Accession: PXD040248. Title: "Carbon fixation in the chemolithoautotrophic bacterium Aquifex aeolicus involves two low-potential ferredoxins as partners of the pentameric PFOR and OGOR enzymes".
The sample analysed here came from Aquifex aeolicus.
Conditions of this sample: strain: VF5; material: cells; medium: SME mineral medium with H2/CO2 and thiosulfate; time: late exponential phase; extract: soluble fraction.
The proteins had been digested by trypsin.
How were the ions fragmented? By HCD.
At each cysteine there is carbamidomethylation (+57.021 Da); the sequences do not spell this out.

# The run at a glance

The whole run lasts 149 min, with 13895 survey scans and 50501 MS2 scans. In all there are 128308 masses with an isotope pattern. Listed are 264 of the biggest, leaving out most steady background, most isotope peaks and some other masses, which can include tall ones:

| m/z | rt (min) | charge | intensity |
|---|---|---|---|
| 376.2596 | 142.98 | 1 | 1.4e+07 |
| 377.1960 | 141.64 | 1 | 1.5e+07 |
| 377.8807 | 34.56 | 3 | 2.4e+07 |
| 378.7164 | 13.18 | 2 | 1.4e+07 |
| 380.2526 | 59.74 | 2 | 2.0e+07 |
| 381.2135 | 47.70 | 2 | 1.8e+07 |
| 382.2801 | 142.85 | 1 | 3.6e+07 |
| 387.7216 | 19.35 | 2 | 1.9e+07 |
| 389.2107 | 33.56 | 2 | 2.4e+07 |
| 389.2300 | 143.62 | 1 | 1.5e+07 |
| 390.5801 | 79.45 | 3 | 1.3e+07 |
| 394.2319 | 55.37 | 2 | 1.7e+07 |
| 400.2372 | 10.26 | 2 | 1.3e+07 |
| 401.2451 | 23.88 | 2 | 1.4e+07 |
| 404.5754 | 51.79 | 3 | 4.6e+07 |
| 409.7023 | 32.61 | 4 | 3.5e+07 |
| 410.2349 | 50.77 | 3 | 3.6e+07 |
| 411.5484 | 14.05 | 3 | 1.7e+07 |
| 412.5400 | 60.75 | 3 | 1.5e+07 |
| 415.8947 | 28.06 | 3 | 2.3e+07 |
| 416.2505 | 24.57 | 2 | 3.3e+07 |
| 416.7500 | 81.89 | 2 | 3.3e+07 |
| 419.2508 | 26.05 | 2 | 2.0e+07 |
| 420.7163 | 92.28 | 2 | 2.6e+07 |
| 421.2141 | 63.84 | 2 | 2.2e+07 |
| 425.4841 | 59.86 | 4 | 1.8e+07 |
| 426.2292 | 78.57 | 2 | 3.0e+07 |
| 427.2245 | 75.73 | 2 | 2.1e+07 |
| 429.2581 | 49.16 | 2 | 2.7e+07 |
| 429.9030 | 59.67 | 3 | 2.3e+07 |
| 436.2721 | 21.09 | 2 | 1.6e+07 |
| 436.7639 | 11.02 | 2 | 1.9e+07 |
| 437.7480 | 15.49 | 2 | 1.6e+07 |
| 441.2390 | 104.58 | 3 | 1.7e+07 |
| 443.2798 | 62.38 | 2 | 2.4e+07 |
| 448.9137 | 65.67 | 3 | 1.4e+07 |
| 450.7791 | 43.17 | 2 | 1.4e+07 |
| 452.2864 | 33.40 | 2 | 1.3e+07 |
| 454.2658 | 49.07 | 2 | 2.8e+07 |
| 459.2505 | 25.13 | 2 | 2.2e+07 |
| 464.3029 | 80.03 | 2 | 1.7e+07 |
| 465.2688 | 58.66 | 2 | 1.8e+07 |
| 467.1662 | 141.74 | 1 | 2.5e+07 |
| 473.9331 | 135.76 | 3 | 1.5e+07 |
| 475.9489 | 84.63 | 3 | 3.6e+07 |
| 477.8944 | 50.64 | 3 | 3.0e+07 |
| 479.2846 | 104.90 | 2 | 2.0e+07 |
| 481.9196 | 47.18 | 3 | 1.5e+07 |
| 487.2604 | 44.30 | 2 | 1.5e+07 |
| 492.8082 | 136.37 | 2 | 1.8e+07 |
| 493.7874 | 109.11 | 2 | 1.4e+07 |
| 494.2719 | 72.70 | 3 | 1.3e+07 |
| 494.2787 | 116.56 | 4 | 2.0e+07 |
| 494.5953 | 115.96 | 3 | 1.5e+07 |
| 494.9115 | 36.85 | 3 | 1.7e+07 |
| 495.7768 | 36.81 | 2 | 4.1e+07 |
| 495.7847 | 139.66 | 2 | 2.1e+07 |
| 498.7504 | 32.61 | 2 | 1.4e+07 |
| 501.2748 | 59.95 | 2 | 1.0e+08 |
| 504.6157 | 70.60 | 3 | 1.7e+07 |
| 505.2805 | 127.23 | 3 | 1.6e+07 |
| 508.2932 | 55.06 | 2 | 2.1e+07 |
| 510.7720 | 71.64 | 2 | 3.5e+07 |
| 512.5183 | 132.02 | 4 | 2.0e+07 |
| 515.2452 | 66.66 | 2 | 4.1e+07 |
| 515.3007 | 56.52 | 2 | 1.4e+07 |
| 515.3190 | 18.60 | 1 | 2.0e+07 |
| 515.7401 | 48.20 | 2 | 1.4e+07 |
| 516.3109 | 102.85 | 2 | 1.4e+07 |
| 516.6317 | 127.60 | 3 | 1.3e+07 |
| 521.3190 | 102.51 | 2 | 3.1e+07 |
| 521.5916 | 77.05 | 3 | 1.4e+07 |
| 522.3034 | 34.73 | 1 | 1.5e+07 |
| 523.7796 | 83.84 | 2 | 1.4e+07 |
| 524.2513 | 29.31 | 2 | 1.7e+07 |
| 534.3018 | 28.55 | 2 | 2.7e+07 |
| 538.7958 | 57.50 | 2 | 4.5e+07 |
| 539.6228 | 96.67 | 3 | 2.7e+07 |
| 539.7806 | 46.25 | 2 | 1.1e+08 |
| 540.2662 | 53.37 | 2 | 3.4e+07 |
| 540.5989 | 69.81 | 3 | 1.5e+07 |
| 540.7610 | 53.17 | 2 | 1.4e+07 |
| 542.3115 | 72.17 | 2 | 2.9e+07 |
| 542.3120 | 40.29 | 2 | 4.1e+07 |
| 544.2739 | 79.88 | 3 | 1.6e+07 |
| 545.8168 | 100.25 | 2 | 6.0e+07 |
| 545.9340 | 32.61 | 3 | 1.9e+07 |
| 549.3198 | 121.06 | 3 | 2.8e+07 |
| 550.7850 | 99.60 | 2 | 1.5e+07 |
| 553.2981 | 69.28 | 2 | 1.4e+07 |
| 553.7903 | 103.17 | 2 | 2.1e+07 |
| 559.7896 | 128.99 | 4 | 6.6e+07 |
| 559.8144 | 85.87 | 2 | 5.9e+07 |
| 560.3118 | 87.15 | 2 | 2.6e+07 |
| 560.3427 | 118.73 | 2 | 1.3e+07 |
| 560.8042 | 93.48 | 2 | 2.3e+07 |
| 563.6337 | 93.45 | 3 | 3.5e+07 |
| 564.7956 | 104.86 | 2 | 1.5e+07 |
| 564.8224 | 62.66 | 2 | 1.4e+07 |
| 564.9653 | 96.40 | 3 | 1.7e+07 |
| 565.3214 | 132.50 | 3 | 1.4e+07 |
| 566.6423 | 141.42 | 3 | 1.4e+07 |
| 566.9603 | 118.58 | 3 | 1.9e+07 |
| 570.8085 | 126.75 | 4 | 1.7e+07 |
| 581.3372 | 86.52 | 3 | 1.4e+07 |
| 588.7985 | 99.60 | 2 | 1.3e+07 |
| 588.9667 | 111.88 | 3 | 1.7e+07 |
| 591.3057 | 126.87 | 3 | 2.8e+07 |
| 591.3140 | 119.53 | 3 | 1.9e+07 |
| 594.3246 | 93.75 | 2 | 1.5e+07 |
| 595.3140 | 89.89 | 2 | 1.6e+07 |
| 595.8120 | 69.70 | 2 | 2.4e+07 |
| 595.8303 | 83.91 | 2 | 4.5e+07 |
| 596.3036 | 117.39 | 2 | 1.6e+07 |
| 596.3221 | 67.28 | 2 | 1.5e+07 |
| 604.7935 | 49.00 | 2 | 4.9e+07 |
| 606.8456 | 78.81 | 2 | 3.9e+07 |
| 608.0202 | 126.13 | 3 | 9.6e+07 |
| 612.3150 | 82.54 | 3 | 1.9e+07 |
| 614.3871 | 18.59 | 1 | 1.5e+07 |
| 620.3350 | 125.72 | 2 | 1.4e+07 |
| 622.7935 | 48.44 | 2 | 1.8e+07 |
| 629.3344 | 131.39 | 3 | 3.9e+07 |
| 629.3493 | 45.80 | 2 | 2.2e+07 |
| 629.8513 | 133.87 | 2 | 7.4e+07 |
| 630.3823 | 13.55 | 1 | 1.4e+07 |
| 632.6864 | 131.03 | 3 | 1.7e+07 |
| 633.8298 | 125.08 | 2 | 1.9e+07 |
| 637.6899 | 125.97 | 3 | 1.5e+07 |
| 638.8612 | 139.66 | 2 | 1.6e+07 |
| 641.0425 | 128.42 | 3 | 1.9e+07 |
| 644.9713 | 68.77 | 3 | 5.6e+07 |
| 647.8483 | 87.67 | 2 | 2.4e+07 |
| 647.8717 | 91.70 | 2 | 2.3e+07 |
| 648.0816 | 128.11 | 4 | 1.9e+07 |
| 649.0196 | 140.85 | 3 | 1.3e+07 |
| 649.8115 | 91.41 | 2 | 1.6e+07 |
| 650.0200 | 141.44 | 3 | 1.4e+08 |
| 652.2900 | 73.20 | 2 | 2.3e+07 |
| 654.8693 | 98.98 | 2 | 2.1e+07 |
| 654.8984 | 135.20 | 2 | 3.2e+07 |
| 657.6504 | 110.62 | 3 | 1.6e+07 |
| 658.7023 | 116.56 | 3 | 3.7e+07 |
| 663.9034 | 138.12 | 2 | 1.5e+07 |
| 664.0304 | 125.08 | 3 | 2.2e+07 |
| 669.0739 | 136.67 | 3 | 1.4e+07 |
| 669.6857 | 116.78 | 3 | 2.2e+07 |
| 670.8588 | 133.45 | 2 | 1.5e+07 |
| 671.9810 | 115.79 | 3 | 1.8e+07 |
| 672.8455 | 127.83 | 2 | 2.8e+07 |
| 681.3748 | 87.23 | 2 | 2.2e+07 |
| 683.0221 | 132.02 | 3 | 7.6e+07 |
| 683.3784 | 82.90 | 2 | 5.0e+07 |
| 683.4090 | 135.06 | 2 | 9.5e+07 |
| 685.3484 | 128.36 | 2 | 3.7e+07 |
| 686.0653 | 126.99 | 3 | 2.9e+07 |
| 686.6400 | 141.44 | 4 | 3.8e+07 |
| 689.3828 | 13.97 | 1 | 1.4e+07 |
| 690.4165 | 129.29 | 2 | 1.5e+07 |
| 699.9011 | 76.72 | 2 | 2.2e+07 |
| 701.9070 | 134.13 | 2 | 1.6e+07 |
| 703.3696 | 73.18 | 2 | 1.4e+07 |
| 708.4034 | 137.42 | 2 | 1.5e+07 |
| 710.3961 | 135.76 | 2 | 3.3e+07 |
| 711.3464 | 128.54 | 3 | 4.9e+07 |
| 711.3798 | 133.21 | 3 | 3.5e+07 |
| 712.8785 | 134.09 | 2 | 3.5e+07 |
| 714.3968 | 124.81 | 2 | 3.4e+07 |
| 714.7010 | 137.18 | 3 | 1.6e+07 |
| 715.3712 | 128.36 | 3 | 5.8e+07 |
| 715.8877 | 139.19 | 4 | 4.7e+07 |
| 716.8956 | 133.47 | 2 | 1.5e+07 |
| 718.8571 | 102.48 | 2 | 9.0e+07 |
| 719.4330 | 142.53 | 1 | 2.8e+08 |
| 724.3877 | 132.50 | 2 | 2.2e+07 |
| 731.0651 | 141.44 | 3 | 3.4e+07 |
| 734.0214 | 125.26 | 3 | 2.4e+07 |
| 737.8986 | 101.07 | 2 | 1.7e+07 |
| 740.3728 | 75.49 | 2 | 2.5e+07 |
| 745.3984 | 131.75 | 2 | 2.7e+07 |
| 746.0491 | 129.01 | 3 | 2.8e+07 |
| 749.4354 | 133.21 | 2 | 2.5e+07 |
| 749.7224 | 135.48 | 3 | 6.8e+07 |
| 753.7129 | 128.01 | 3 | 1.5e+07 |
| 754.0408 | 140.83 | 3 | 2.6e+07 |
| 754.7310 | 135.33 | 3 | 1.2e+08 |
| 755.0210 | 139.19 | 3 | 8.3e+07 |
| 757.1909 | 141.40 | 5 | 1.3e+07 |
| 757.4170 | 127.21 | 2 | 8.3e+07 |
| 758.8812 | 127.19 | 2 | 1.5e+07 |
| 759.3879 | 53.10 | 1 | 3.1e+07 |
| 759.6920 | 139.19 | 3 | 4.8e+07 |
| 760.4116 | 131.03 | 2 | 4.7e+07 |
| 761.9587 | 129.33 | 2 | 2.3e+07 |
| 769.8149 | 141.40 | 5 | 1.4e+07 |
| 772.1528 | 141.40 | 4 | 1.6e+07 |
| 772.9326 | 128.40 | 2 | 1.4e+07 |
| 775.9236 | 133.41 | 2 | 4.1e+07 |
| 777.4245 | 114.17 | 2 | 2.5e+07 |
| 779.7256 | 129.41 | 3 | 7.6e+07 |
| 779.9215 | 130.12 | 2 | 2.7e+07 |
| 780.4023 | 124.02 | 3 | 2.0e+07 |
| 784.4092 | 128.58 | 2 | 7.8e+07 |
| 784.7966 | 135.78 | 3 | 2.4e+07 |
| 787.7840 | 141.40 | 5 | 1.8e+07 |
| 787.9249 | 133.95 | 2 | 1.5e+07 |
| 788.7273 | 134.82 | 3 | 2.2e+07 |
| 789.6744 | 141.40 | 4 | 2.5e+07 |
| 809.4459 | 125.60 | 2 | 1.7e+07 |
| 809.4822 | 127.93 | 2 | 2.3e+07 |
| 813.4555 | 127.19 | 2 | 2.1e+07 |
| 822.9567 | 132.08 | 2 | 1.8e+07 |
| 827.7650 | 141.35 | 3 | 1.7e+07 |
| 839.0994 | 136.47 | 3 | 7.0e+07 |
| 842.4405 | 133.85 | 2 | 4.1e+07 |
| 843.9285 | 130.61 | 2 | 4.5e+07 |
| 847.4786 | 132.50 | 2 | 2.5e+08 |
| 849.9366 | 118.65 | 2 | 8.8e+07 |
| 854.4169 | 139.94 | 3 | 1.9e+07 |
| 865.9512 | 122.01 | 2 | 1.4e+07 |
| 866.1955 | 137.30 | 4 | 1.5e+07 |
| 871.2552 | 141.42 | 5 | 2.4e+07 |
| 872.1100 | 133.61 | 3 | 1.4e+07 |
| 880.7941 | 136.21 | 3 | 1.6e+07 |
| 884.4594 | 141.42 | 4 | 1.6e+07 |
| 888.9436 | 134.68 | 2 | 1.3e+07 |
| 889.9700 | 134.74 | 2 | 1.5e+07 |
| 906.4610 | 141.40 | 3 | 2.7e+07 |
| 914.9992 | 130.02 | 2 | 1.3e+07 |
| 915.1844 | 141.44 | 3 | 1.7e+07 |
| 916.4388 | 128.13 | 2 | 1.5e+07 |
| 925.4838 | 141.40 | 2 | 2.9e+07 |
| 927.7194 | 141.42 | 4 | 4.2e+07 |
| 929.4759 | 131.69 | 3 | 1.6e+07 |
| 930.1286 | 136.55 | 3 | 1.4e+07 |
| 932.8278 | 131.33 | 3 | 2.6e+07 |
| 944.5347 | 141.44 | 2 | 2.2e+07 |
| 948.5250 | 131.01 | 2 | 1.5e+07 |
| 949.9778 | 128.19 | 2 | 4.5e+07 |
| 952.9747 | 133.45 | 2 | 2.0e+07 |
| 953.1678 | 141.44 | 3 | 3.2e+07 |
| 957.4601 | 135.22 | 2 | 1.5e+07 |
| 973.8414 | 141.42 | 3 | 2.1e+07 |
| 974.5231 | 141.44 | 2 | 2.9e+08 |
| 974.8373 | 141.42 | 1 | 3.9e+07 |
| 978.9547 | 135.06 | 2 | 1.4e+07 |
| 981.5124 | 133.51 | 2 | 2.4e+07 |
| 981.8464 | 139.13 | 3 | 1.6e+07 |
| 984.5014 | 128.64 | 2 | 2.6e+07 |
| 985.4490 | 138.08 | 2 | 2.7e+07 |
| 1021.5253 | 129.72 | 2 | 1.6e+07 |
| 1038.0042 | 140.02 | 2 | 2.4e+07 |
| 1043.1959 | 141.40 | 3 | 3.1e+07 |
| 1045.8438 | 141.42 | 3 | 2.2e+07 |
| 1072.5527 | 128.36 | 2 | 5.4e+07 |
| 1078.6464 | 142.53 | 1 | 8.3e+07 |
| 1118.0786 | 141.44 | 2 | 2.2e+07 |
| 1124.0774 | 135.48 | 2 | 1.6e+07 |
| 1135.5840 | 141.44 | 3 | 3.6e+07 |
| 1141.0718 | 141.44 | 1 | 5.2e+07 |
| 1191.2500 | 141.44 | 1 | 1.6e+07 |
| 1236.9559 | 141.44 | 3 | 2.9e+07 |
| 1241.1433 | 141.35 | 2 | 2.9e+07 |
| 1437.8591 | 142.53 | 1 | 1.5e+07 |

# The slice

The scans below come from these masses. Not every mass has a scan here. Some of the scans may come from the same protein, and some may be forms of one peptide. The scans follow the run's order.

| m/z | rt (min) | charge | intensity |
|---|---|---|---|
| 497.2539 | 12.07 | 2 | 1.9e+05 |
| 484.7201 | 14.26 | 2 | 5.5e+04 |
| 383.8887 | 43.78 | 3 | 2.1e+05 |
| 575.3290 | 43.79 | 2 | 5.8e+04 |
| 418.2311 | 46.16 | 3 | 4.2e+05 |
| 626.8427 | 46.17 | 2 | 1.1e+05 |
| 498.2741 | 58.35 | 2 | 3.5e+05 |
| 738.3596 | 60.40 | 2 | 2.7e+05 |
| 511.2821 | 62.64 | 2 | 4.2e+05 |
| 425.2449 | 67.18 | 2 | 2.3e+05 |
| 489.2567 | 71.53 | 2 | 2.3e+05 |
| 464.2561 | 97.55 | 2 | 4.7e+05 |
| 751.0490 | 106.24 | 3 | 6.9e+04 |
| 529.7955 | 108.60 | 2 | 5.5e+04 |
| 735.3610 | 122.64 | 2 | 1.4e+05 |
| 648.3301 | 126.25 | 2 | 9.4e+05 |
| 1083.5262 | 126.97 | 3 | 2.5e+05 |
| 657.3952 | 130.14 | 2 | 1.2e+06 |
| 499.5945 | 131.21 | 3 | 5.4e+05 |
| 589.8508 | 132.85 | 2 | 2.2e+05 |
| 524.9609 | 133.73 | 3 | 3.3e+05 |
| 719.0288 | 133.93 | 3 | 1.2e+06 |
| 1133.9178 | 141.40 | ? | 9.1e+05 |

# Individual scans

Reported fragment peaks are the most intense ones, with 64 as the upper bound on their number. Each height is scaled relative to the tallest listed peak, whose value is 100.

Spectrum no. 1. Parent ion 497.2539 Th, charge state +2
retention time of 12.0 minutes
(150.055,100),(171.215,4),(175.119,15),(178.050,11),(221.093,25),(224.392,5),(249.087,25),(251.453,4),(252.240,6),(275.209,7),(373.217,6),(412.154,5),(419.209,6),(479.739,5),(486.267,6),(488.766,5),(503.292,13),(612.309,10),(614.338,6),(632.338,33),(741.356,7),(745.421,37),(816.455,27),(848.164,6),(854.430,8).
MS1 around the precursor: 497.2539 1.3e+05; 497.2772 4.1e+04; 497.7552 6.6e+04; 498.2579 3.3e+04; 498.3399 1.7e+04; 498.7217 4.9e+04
Suggested sequence: TM(+15.99)LSELQR (prob. 0.50)
Matched peaks: y1 = 175.12, a2 = 221.09, y6^2+ = 373.22, y5 = 632.34, y6 = 745.42

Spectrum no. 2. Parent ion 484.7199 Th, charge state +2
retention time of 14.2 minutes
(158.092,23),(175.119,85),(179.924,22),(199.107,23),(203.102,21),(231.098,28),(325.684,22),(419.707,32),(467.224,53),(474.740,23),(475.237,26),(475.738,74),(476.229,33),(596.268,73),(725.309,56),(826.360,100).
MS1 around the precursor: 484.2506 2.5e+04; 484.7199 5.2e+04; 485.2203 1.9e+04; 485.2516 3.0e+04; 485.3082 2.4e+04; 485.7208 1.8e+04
Suggested sequence: AATEEYER (prob. 0.99)
Matched peaks: y1-NH3 = 158.09, y1 = 175.12, int(TE-CO) = 203.10, int(TE) = 231.10, y3 = 467.22, y4 = 596.27, y5 = 725.31, y6 = 826.36

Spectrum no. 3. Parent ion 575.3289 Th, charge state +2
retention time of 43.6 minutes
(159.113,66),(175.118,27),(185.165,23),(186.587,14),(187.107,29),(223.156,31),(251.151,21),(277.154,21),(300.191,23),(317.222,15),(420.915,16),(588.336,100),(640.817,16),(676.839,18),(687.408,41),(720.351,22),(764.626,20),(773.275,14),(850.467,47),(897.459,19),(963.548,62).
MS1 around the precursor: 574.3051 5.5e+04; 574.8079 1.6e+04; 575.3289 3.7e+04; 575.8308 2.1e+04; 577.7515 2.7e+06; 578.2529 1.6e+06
Suggested sequence: SVIYVPSEKK (prob. 0.90)
Matched peaks: a2 = 159.11, b2 = 187.11, int(IY) = 277.15, b3 = 300.19, y5 = 588.34, y6 = 687.41, y7 = 850.47, y8 = 963.55

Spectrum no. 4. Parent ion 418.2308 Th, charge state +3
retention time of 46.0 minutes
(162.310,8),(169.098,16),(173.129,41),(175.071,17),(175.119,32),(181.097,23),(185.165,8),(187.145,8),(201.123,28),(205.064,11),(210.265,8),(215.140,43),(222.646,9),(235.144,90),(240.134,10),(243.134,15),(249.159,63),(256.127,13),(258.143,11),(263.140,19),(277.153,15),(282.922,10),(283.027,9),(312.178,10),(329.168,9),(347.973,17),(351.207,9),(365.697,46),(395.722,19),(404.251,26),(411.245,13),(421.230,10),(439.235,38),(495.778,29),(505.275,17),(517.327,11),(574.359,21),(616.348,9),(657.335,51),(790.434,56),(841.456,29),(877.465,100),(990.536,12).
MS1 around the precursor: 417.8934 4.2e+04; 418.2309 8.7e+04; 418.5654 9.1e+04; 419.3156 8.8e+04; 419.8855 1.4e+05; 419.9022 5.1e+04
Suggested sequence: VYLSSEGIKEK (prob. 0.99)
Matched peaks: int(LS-CO) = 173.13, int(SS) = 175.07, int(LS) = 201.12, a2 = 235.14, int(YL-CO) = 249.16, y2-H2O = 258.14, b2 = 263.14, int(YL) = 277.15, y7^2+ = 395.72, y3 = 404.25, y8^2+ = 439.24, y9^2+ = 495.78, y5 = 574.36, y7 = 790.43, y8 = 877.47

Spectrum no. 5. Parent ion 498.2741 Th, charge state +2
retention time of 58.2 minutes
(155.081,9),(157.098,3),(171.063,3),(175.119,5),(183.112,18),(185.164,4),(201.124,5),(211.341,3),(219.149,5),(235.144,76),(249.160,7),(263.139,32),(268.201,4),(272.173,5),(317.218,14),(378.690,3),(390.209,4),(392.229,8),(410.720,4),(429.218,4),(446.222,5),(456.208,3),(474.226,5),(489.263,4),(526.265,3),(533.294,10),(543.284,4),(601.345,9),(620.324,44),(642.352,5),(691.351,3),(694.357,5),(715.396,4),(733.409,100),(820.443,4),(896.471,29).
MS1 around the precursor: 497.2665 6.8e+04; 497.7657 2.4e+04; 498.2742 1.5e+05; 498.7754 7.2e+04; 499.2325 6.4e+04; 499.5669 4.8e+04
Against scan 4, the neutral mass is about 257.14 Da lighter. Recurring here: scan 4's b2. Moved by the same mass: scan 4's y5 to 317.22 (y3 here), y7 to 533.29 (y5 here), y8 to 620.32 (y6 here).
Suggested sequence: VYLSSEGIK (prob. 0.99)
Matched peaks: int(LS-H2O) = 183.11, int(LS) = 201.12, a2 = 235.14, b2 = 263.14, y3 = 317.22, prec-H2O^2+ = 489.26, y5 = 533.29, y6 = 620.32, y7-H2O = 715.40, y7 = 733.41, y8 = 896.47

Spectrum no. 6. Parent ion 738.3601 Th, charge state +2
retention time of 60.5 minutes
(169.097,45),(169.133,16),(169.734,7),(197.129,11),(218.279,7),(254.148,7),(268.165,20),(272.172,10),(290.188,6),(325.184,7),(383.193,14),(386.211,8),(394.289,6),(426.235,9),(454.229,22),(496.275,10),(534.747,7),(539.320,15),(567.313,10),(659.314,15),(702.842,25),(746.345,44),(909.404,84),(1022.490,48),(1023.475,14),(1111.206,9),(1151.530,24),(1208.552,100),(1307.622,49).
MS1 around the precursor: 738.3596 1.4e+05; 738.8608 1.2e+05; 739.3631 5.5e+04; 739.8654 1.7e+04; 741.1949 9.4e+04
Suggested sequence: APVGEIYSSGENPR (prob. 0.99)
Matched peaks: b2 = 169.10, int(PV-CO) = 169.13, int(PV) = 197.13, int(PVG) = 254.15, b3 = 268.17, y2 = 272.17, b4 = 325.18, int(PVGE) = 383.19, y3 = 386.21, a5 = 426.24, b5 = 454.23, int(PVGEI) = 496.28, a6 = 539.32, b6 = 567.31, y6 = 659.31, y13^2+ = 702.84, y7 = 746.35, y8 = 909.40, y9 = 1022.49, y10 = 1151.53, y11 = 1208.55, y12 = 1307.62

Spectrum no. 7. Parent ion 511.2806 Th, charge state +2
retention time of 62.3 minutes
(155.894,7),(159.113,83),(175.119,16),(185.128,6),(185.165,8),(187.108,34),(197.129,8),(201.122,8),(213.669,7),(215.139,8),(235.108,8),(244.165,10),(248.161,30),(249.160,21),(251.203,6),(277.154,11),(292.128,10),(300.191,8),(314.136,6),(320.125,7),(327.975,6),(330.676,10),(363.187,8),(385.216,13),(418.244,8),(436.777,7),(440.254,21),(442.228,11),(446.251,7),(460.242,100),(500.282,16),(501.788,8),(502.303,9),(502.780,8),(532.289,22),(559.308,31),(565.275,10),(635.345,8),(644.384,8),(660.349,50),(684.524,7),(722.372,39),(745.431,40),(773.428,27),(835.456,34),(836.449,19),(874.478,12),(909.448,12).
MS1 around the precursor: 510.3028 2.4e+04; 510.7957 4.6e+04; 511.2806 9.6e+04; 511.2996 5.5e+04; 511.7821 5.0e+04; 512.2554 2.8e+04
Against scan 3, the neutral mass is about 128.10 Da lighter. Shared peaks include that scan's b2 and b3. Shifted by that mass: scan 3's y5 to 460.24 (y4 here), y6 to 559.31 (y5 here), y7 to 722.37 (y6 here), y8 to 835.46 (y7 here).
Suggested sequence: SVIYVPSEK (prob. 0.99)
Matched peaks: a2 = 159.11, b2 = 187.11, int(VP) = 197.13, int(IY-CO) = 249.16, int(IY) = 277.15, b3 = 300.19, int(PSE) = 314.14, y3 = 363.19, y4-H2O = 442.23, y4 = 460.24, y5 = 559.31, y6 = 722.37, y7 = 835.46

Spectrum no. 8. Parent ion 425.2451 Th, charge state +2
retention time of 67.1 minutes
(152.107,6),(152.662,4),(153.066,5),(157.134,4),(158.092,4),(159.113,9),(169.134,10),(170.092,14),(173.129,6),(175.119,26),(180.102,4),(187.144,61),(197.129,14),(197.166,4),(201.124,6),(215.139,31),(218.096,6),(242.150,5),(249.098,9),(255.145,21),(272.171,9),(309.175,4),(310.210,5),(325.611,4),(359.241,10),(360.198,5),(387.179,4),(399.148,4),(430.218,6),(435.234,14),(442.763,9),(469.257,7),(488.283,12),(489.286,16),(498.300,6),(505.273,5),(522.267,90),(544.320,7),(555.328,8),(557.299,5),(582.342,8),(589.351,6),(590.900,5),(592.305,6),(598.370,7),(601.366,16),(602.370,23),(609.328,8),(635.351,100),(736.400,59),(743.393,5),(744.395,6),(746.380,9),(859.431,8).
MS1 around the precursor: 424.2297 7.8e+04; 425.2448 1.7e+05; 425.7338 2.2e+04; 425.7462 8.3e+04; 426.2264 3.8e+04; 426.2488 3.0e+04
Suggested sequence: LTISYPR (prob. 0.99)
Matched peaks: y1-NH3 = 158.09, int(IS-CO) = 173.13, y1 = 175.12, a2 = 187.14, b2-H2O = 197.13, int(IS) = 201.12, b2 = 215.14, y2-NH3 = 255.15, y2 = 272.17, y5-H2O^2+ = 309.18, b3-H2O = 310.21, y3 = 435.23, y4 = 522.27, y5 = 635.35, y6 = 736.40

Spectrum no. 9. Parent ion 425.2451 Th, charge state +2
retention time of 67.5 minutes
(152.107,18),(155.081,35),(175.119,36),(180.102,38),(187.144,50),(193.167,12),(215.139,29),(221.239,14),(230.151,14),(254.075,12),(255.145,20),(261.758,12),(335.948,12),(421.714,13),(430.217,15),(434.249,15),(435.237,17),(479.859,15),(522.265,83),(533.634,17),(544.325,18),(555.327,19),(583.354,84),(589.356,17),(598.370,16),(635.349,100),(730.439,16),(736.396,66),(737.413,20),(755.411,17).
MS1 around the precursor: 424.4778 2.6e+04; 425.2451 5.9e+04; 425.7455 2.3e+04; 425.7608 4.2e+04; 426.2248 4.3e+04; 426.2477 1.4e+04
The same precursor as scan 8 and at about the same time. Shared peaks include scan 8's b2, y1, y3, y4, y5 and y6.
Suggested sequence: LTISYPR (prob. 0.99)
Matched peaks: y1 = 175.12, a2 = 187.14, b2 = 215.14, y2-NH3 = 255.15, y3 = 435.24, y4 = 522.27, y5 = 635.35, y6 = 736.40

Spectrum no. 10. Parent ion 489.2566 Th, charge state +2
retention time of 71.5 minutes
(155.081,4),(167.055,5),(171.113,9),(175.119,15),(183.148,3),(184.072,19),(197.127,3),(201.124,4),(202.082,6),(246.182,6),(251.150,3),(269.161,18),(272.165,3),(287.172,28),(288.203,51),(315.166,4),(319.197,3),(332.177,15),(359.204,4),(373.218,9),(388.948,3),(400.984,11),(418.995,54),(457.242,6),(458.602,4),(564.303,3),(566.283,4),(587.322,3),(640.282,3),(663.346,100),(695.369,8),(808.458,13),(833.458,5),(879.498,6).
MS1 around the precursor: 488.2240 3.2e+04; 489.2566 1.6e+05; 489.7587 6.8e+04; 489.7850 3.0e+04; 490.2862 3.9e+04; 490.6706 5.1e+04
Suggested sequence: GSGIPYDIR (prob. 0.98)
Matched peaks: int(GI) = 171.11, y1 = 175.12, b3-H2O = 184.07, b3 = 202.08, a4 = 287.17, y2 = 288.20, b4 = 315.17, y5^2+ = 332.18, y5 = 663.35, y7 = 833.46

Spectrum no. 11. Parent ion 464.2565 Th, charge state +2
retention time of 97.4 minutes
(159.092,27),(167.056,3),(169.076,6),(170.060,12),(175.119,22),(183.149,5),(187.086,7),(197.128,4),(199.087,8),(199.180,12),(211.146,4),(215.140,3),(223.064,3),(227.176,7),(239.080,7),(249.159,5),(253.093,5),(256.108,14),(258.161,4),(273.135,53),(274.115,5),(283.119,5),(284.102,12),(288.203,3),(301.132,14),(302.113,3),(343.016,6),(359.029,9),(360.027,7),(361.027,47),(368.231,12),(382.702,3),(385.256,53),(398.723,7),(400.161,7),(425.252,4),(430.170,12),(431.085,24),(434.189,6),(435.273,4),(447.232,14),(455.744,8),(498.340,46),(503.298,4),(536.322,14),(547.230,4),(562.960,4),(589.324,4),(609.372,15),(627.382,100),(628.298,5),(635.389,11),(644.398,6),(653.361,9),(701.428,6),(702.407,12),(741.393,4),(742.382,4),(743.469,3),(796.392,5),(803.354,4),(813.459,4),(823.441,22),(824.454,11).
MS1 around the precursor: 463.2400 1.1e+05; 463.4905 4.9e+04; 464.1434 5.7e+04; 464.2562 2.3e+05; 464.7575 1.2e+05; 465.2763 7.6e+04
Suggested sequence: NWEIPLR (prob. 0.99)
Matched peaks: imm W = 159.09, y1 = 175.12, int(IP-CO) = 183.15, int(IP) = 211.15, a2 = 273.14, b2-H2O = 283.12, b2-NH3 = 284.10, y2 = 288.20, b2 = 301.13, y3-NH3 = 368.23, y3 = 385.26, y6-NH3^2+ = 398.72, b3 = 430.17, prec-NH3^2+ = 455.74, y4 = 498.34, y5-H2O = 609.37, y5 = 627.38, y6 = 813.46

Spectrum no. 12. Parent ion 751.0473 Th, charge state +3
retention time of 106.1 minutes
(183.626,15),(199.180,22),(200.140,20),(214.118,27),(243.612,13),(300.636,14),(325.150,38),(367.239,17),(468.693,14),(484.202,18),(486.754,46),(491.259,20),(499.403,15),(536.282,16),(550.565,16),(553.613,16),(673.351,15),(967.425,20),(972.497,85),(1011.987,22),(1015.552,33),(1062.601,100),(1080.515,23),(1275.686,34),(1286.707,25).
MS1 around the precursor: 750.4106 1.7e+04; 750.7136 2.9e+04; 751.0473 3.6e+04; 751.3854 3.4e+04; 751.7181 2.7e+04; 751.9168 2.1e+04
Suggested sequence: SDKEAYCLLVVPDEIKNEK with an M+1 precursor (prob. 0.60)
Matched peaks: y8^2+ = 486.75, y9^2+ = 536.28, b8 = 967.43, y8 = 972.50, y17-H2O^2+ = 1015.55, b9 = 1080.52

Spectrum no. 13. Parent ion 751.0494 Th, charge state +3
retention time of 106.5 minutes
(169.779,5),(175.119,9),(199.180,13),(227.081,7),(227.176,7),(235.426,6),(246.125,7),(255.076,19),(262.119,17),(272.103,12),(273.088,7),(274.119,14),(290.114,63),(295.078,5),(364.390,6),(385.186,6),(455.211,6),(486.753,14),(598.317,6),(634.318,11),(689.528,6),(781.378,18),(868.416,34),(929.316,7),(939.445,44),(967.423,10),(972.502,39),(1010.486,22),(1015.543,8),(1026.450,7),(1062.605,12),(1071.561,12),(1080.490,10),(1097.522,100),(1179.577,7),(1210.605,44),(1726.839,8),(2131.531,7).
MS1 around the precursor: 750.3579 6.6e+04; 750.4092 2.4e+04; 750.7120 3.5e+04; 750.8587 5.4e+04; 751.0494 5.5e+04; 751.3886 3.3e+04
Suggested sequence: SDKEAYCLLVVPDEIKNEK with an M+1 precursor (prob. 0.60)
Matched peaks: y8^2+ = 486.75, b8 = 967.42, y8 = 972.50, y17-H2O^2+ = 1015.54, y9 = 1071.56, b9 = 1080.49, b10 = 1179.58

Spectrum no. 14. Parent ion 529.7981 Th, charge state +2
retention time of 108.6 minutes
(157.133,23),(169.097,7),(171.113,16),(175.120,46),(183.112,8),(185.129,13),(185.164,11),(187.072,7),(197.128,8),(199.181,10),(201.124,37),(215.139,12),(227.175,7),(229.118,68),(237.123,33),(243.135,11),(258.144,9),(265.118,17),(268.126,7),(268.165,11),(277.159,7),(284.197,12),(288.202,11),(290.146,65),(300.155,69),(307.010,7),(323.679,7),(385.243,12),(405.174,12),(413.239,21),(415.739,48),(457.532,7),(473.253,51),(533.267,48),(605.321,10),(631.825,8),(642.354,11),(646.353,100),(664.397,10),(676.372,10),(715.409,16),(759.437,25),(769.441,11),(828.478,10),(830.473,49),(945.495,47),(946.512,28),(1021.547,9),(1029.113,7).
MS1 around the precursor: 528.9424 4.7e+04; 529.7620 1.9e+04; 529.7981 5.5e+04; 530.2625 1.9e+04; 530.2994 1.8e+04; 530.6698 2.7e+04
Suggested sequence: IDALVLGSDR (prob. 0.60)
Matched peaks: int(AL-CO) = 157.13, int(LG) = 171.11, y1 = 175.12, int(AL) = 185.13, int(DA) = 187.07, a2 = 201.12, b2 = 229.12, int(LGS) = 258.14, int(ALV) = 284.20, y2 = 290.15, b3 = 300.16, y6^2+ = 323.68, a4 = 385.24, b4 = 413.24, y8^2+ = 415.74, y9^2+ = 473.25, y6 = 646.35, b7-H2O = 664.40, y7 = 759.44, b8 = 769.44, y8 = 830.47, y9 = 945.50

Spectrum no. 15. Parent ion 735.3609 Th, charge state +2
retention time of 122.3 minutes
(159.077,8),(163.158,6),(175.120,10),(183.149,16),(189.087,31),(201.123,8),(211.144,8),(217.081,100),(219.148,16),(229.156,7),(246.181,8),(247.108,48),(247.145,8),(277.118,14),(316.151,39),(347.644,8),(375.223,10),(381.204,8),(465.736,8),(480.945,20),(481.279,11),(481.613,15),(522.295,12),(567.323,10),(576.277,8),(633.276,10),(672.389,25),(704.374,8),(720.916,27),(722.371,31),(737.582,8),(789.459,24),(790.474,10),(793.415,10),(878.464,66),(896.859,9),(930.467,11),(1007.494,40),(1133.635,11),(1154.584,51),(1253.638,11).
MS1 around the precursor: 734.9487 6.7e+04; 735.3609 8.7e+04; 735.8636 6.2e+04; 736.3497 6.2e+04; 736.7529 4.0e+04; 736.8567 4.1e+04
Suggested sequence: SEVFEGVAEFEVK (prob. 0.99)
Matched peaks: a2 = 189.09, b2 = 217.08, int(VF-CO) = 219.15, y2-NH3 = 229.16, y2 = 246.18, int(VF) = 247.15, int(FE) = 277.12, b3 = 316.15, y3 = 375.22, y4 = 522.30, y6 = 722.37, y8 = 878.46, y9 = 1007.49, y10 = 1154.58, y11 = 1253.64

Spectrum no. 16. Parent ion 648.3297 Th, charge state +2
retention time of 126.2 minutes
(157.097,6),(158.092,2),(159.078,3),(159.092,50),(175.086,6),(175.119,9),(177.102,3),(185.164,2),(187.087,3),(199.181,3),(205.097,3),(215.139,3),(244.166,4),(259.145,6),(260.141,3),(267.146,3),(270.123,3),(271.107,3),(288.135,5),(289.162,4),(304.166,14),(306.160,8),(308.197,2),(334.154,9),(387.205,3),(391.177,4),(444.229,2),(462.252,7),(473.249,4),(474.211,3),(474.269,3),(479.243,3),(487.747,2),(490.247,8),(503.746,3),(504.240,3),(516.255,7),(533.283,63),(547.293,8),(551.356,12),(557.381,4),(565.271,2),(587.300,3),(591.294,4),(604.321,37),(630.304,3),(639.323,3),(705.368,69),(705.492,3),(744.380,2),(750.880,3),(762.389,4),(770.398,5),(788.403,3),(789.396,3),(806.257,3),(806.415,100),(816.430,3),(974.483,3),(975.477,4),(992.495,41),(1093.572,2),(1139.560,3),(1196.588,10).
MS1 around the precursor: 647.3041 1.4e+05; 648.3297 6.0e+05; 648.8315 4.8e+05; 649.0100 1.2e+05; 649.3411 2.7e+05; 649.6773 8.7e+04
Suggested sequence: VGFWTTAPFGGR (prob. 0.99)
Matched peaks: b2 = 157.10, y1-NH3 = 158.09, imm W = 159.09, y1 = 175.12, int(GF-CO) = 177.10, int(GF) = 205.10, int(WT-CO) = 260.14, int(WT-H2O) = 270.12, int(WT) = 288.14, y3 = 289.16, b3 = 304.17, int(FW-CO) = 306.16, int(FW) = 334.15, int(GFW) = 391.18, a4 = 462.25, y9-H2O^2+ = 487.75, b4 = 490.25, y5-NH3 = 516.26, y5 = 533.28, y6-NH3 = 587.30, b5 = 591.29, y6 = 604.32, prec-H2O^2+ = 639.32, y7 = 705.37, y8-H2O = 788.40, y8-NH3 = 789.40, y8 = 806.42, y9-H2O = 974.48, y9-NH3 = 975.48, y9 = 992.50, y10 = 1139.56, y11 = 1196.59

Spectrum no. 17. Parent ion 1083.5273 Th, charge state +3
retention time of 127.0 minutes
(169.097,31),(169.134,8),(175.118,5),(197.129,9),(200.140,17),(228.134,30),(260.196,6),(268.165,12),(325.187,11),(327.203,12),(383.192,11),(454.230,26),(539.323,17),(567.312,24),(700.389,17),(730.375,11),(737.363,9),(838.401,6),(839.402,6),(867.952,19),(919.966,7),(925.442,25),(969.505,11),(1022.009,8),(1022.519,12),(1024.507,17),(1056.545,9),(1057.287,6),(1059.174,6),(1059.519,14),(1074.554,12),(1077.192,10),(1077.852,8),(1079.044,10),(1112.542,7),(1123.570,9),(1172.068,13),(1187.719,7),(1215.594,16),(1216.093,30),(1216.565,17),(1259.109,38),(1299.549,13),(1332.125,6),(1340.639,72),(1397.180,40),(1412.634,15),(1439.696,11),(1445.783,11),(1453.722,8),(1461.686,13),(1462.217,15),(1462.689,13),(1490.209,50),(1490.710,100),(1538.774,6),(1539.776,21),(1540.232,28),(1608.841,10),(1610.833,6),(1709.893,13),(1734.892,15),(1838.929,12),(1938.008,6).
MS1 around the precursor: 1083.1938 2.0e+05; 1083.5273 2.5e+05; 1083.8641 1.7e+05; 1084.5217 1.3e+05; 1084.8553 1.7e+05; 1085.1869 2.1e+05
Suggested sequence: APVGEIYSSGENPRGELGFYVVSTGGTSPYR with an M+2 precursor (prob. 0.99)
Matched peaks: b2 = 169.10, int(PV-CO) = 169.13, y1 = 175.12, int(PV) = 197.13, b3 = 268.17, b4 = 325.19, int(PVGE) = 383.19, b5 = 454.23, b6 = 567.31, b7 = 730.38, y7 = 737.36, y8 = 838.40, y8 isotope = 839.40, y9 = 925.44, y19^2+ = 1022.01, y19^2+ isotope = 1022.52, y10 = 1024.51, prec-NH3^3+ = 1077.19, y20^2+ = 1079.04, y11 = 1123.57, y22^2+ = 1172.07, y23^2+ = 1215.59, y23^2+ isotope = 1216.09, y24^2+ = 1259.11, y25-NH3^2+ = 1332.13, y25^2+ = 1340.64, y26^2+ = 1397.18, b14-H2O = 1439.70, y27^2+ = 1461.69, y28^2+ = 1490.21, y14 = 1490.71

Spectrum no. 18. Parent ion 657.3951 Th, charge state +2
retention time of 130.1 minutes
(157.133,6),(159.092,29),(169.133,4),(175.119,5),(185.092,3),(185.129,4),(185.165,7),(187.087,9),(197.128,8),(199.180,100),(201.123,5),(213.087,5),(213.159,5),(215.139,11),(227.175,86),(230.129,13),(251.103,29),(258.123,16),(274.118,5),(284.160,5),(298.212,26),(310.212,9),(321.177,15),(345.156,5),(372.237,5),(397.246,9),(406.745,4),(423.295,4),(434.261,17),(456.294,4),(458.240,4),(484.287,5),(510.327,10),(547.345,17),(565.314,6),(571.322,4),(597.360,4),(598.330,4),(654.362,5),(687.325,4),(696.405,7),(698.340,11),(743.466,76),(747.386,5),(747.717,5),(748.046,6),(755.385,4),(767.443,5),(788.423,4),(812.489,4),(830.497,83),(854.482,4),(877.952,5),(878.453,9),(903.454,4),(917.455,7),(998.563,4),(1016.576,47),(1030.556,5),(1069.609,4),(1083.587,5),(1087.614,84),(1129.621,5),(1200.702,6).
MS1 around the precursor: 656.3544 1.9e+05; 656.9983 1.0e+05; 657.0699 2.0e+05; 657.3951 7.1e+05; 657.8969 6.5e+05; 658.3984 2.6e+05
Suggested sequence: LLAWSPVLLSSK (prob. 0.99)
Matched peaks: int(LA-CO) = 157.13, imm W = 159.09, int(PV-CO) = 169.13, int(SP) = 185.09, int(LA) = 185.13, int(VL-CO) = 185.17, int(PV) = 197.13, a2 = 199.18, int(LS) = 201.12, int(VL) = 213.16, b2 = 227.18, int(AW-CO) = 230.13, int(AW) = 258.12, int(WS) = 274.12, int(SPV) = 284.16, b3 = 298.21, int(PVL) = 310.21, y3 = 321.18, int(AWS) = 345.16, y7^2+ = 372.24, int(SPVL) = 397.25, y8-H2O^2+ = 406.75, int(PVLL) = 423.30, y4 = 434.26, a4 = 456.29, int(LAWS) = 458.24, b4 = 484.29, int(PVLLS) = 510.33, y5 = 547.35, b5 = 571.32, int(PVLLSS) = 597.36, y7 = 743.47, b7 = 767.44, y8-H2O = 812.49, y8 = 830.50, y9-H2O = 998.56, y9 = 1016.58, y10-H2O = 1069.61, y10 = 1087.61, y11 = 1200.70

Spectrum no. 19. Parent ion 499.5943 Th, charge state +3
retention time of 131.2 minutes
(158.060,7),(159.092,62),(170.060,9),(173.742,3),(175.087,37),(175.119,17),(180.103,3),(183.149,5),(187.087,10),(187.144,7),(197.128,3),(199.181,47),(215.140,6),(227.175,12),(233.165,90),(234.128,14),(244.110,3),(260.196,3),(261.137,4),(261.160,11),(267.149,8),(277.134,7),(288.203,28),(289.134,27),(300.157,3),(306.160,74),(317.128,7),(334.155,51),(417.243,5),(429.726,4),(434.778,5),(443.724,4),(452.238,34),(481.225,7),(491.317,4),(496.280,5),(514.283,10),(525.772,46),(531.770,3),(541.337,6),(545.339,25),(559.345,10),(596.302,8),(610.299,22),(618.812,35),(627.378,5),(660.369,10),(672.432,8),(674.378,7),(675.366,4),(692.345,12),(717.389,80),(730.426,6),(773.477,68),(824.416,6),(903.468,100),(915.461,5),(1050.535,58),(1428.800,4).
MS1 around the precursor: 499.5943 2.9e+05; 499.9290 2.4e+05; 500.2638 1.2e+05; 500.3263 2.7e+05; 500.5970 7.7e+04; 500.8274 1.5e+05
Suggested sequence: LFWFWGDKEIR (prob. 0.99)
Matched peaks: imm W = 159.09, y1 = 175.12, a2 = 233.17, int(WG) = 244.11, b2 = 261.16, y2 = 288.20, int(FW-CO) = 306.16, int(FW) = 334.16, y3 = 417.24, y7-NH3^2+ = 443.72, y7^2+ = 452.24, int(FWF) = 481.23, y8^2+ = 525.77, y4 = 545.34, y9-NH3^2+ = 610.30, y9^2+ = 618.81, y5 = 660.37, y10^2+ = 692.35, y6 = 717.39, y7 = 903.47, y8 = 1050.54

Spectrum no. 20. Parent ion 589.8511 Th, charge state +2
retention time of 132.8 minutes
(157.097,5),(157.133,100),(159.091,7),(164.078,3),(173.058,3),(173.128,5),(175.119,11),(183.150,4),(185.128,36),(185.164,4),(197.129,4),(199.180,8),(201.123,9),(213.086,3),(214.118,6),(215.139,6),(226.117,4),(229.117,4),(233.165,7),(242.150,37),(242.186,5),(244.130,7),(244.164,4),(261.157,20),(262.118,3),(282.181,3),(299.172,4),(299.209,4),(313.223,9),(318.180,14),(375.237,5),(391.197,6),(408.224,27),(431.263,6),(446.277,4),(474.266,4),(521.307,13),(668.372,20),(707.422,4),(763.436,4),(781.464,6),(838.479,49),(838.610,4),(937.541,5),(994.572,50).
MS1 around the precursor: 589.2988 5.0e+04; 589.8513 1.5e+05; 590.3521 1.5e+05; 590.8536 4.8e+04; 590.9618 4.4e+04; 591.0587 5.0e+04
Suggested sequence: AIGVGIFLFNK (prob. 0.99)
Matched peaks: int(GV) = 157.10, a2 = 157.13, b2 = 185.13, int(GVG) = 214.12, b3 = 242.15, y2-NH3 = 244.13, y2 = 261.16, int(FN) = 262.12, int(GIF) = 318.18, y3-NH3 = 391.20, y3 = 408.22, int(GIFL) = 431.26, y4 = 521.31, y5 = 668.37, y6 = 781.46, y7 = 838.48, y8 = 937.54, y9 = 994.57

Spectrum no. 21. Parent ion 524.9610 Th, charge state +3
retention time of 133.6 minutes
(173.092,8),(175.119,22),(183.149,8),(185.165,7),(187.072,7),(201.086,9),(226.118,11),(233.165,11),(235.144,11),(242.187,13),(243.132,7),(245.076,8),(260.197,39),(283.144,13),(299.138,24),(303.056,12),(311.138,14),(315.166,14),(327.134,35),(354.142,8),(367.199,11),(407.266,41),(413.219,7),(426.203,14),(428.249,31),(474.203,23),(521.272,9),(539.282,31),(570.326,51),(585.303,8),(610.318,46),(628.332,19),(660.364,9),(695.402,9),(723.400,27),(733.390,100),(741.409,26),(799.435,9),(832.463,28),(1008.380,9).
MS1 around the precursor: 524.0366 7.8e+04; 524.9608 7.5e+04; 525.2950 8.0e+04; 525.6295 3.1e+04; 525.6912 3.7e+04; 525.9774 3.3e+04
Suggested sequence: EAIKDALVYYFLK (prob. 0.99)
Matched peaks: a2 = 173.09, int(DA) = 187.07, b2 = 201.09, y2-H2O = 242.19, y2 = 260.20, int(YF-CO) = 283.14, int(YY-CO) = 299.14, int(YF) = 311.14, int(KDA) = 315.17, int(YY) = 327.13, y5^2+ = 367.20, y3 = 407.27, int(VYY) = 426.20, int(AIKD) = 428.25, int(YYF) = 474.20, b5-H2O = 539.28, y4 = 570.33, b6-H2O = 610.32, b6 = 628.33, b7-H2O = 723.40, y5 = 733.39, b7 = 741.41, y6 = 832.46

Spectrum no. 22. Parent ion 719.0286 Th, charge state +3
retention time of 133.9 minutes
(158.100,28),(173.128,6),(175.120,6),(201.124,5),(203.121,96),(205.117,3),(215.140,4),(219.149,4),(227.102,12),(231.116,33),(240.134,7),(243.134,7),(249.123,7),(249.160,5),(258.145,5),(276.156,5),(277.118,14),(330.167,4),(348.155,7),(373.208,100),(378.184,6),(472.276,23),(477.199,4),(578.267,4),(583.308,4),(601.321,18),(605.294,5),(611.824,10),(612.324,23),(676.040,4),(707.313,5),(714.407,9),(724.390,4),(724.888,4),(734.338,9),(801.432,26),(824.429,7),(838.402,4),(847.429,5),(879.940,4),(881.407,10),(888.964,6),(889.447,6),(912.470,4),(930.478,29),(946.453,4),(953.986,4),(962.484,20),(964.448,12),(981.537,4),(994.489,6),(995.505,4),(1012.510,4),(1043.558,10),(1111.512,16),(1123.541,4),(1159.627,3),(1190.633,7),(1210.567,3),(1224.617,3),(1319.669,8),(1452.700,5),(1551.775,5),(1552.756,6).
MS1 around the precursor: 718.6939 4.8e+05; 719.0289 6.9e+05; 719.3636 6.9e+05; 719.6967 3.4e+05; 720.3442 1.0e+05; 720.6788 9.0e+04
Suggested sequence: MVFEAEKEFIESIEVPEK with an M+1 precursor (prob. 0.99)
Matched peaks: int(SI-CO) = 173.13, int(SI) = 201.12, a2 = 203.12, int(IE-CO) = 215.14, int(PE) = 227.10, b2 = 231.12, int(IE) = 243.13, int(FE-CO) = 249.12, y2-H2O = 258.15, y2 = 276.16, int(FE) = 277.12, int(IES) = 330.17, int(FEA) = 348.16, y3 = 373.21, b3 = 378.18, y4 = 472.28, int(FEAE) = 477.20, b5 = 578.27, y5-H2O = 583.31, y5 = 601.32, b6 = 707.31, y6 = 714.41, y12^2+ = 724.39, y12^2+ isotope = 724.89, y7 = 801.43, y14^2+ = 824.43, y15-H2O^2+ = 879.94, y15^2+ = 888.96, y8-H2O = 912.47, y8 = 930.48, y16-NH3^2+ = 953.99, y16^2+ = 962.48, b8 = 964.45, y9 = 1043.56, b9 = 1111.51, y10 = 1190.63, b10 = 1224.62, y11 = 1319.67

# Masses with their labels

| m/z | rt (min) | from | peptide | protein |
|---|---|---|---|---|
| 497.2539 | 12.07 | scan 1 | TM(+15.99)LSELQR (uncertain) | a variant or close relative of nuoC1, if the peptide is right |
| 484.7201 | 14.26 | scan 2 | AATEEYER | recG |
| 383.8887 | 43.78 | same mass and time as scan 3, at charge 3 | SVIYVPSEKK | aq_755 |
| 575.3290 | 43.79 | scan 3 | SVIYVPSEKK | aq_755 |
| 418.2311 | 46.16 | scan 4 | VYLSSEGIKEK | aq_755 |
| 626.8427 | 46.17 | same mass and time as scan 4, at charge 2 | VYLSSEGIKEK | aq_755 |
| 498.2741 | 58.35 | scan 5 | VYLSSEGIK | aq_755 |
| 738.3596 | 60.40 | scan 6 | APVGEIYSSGENPR | nuoC1 |
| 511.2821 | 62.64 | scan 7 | SVIYVPSEK | aq_755 |
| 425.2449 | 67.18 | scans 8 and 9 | LTISYPR | nuoC1 |
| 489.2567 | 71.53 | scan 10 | GSGIPYDIR | nuoC1 |
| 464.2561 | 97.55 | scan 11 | NWEIPLR | aq_755 |
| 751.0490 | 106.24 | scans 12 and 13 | SDKEAYCLLVVPDEIKNEK with an M+1 precursor (uncertain) | recG, if the peptide is right |
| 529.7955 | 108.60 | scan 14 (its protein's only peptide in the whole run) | IDALVLGSDR (uncertain) | Uncharacterized protein (A0A7C5L652), if the peptide is right (rests on one peptide) |
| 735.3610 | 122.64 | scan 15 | SEVFEGVAEFEVK | aq_755 |
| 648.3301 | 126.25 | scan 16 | VGFWTTAPFGGR | aq_755 |
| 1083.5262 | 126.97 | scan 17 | APVGEIYSSGENPRGELGFYVVSTGGTSPYR with an M+2 precursor | nuoC1 |
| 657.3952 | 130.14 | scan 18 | LLAWSPVLLSSK | aq_755 |
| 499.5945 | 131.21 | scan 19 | LFWFWGDKEIR | aq_755 |
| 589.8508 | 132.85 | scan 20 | AIGVGIFLFNK | recG |
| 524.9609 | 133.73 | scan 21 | EAIKDALVYYFLK | aq_755 |
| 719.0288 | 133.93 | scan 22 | MVFEAEKEFIESIEVPEK with an M+1 precursor | aq_755 |
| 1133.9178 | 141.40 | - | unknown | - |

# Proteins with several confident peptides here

- Scans 2 and 20: 2 peptides of ATP-dependent DNA helicase RecG (recG, O67837). These scans cover residues 24-34 and 592-599 of its 792 residues. Scans 12 and 13 may belong here too.
- Scans 3, 4, 5, 7, 11, 15, 16, 18, 19, 21 and 22: 11 peptides of Uncharacterized protein aq_755 (aq_755, O66957). These scans cover residues 3-14, 32-44, 75-103, 121-133, 178-207 and 222-231 of its 242 residues.
- Scans 6, 8, 9, 10 and 17: 4 peptides of NADH-quinone oxidoreductase subunit C/D 1 (nuoC1, O66826). These scans cover residues 363-369, 436-444 and 521-551 of its 593 residues. Scan 1 may belong here too.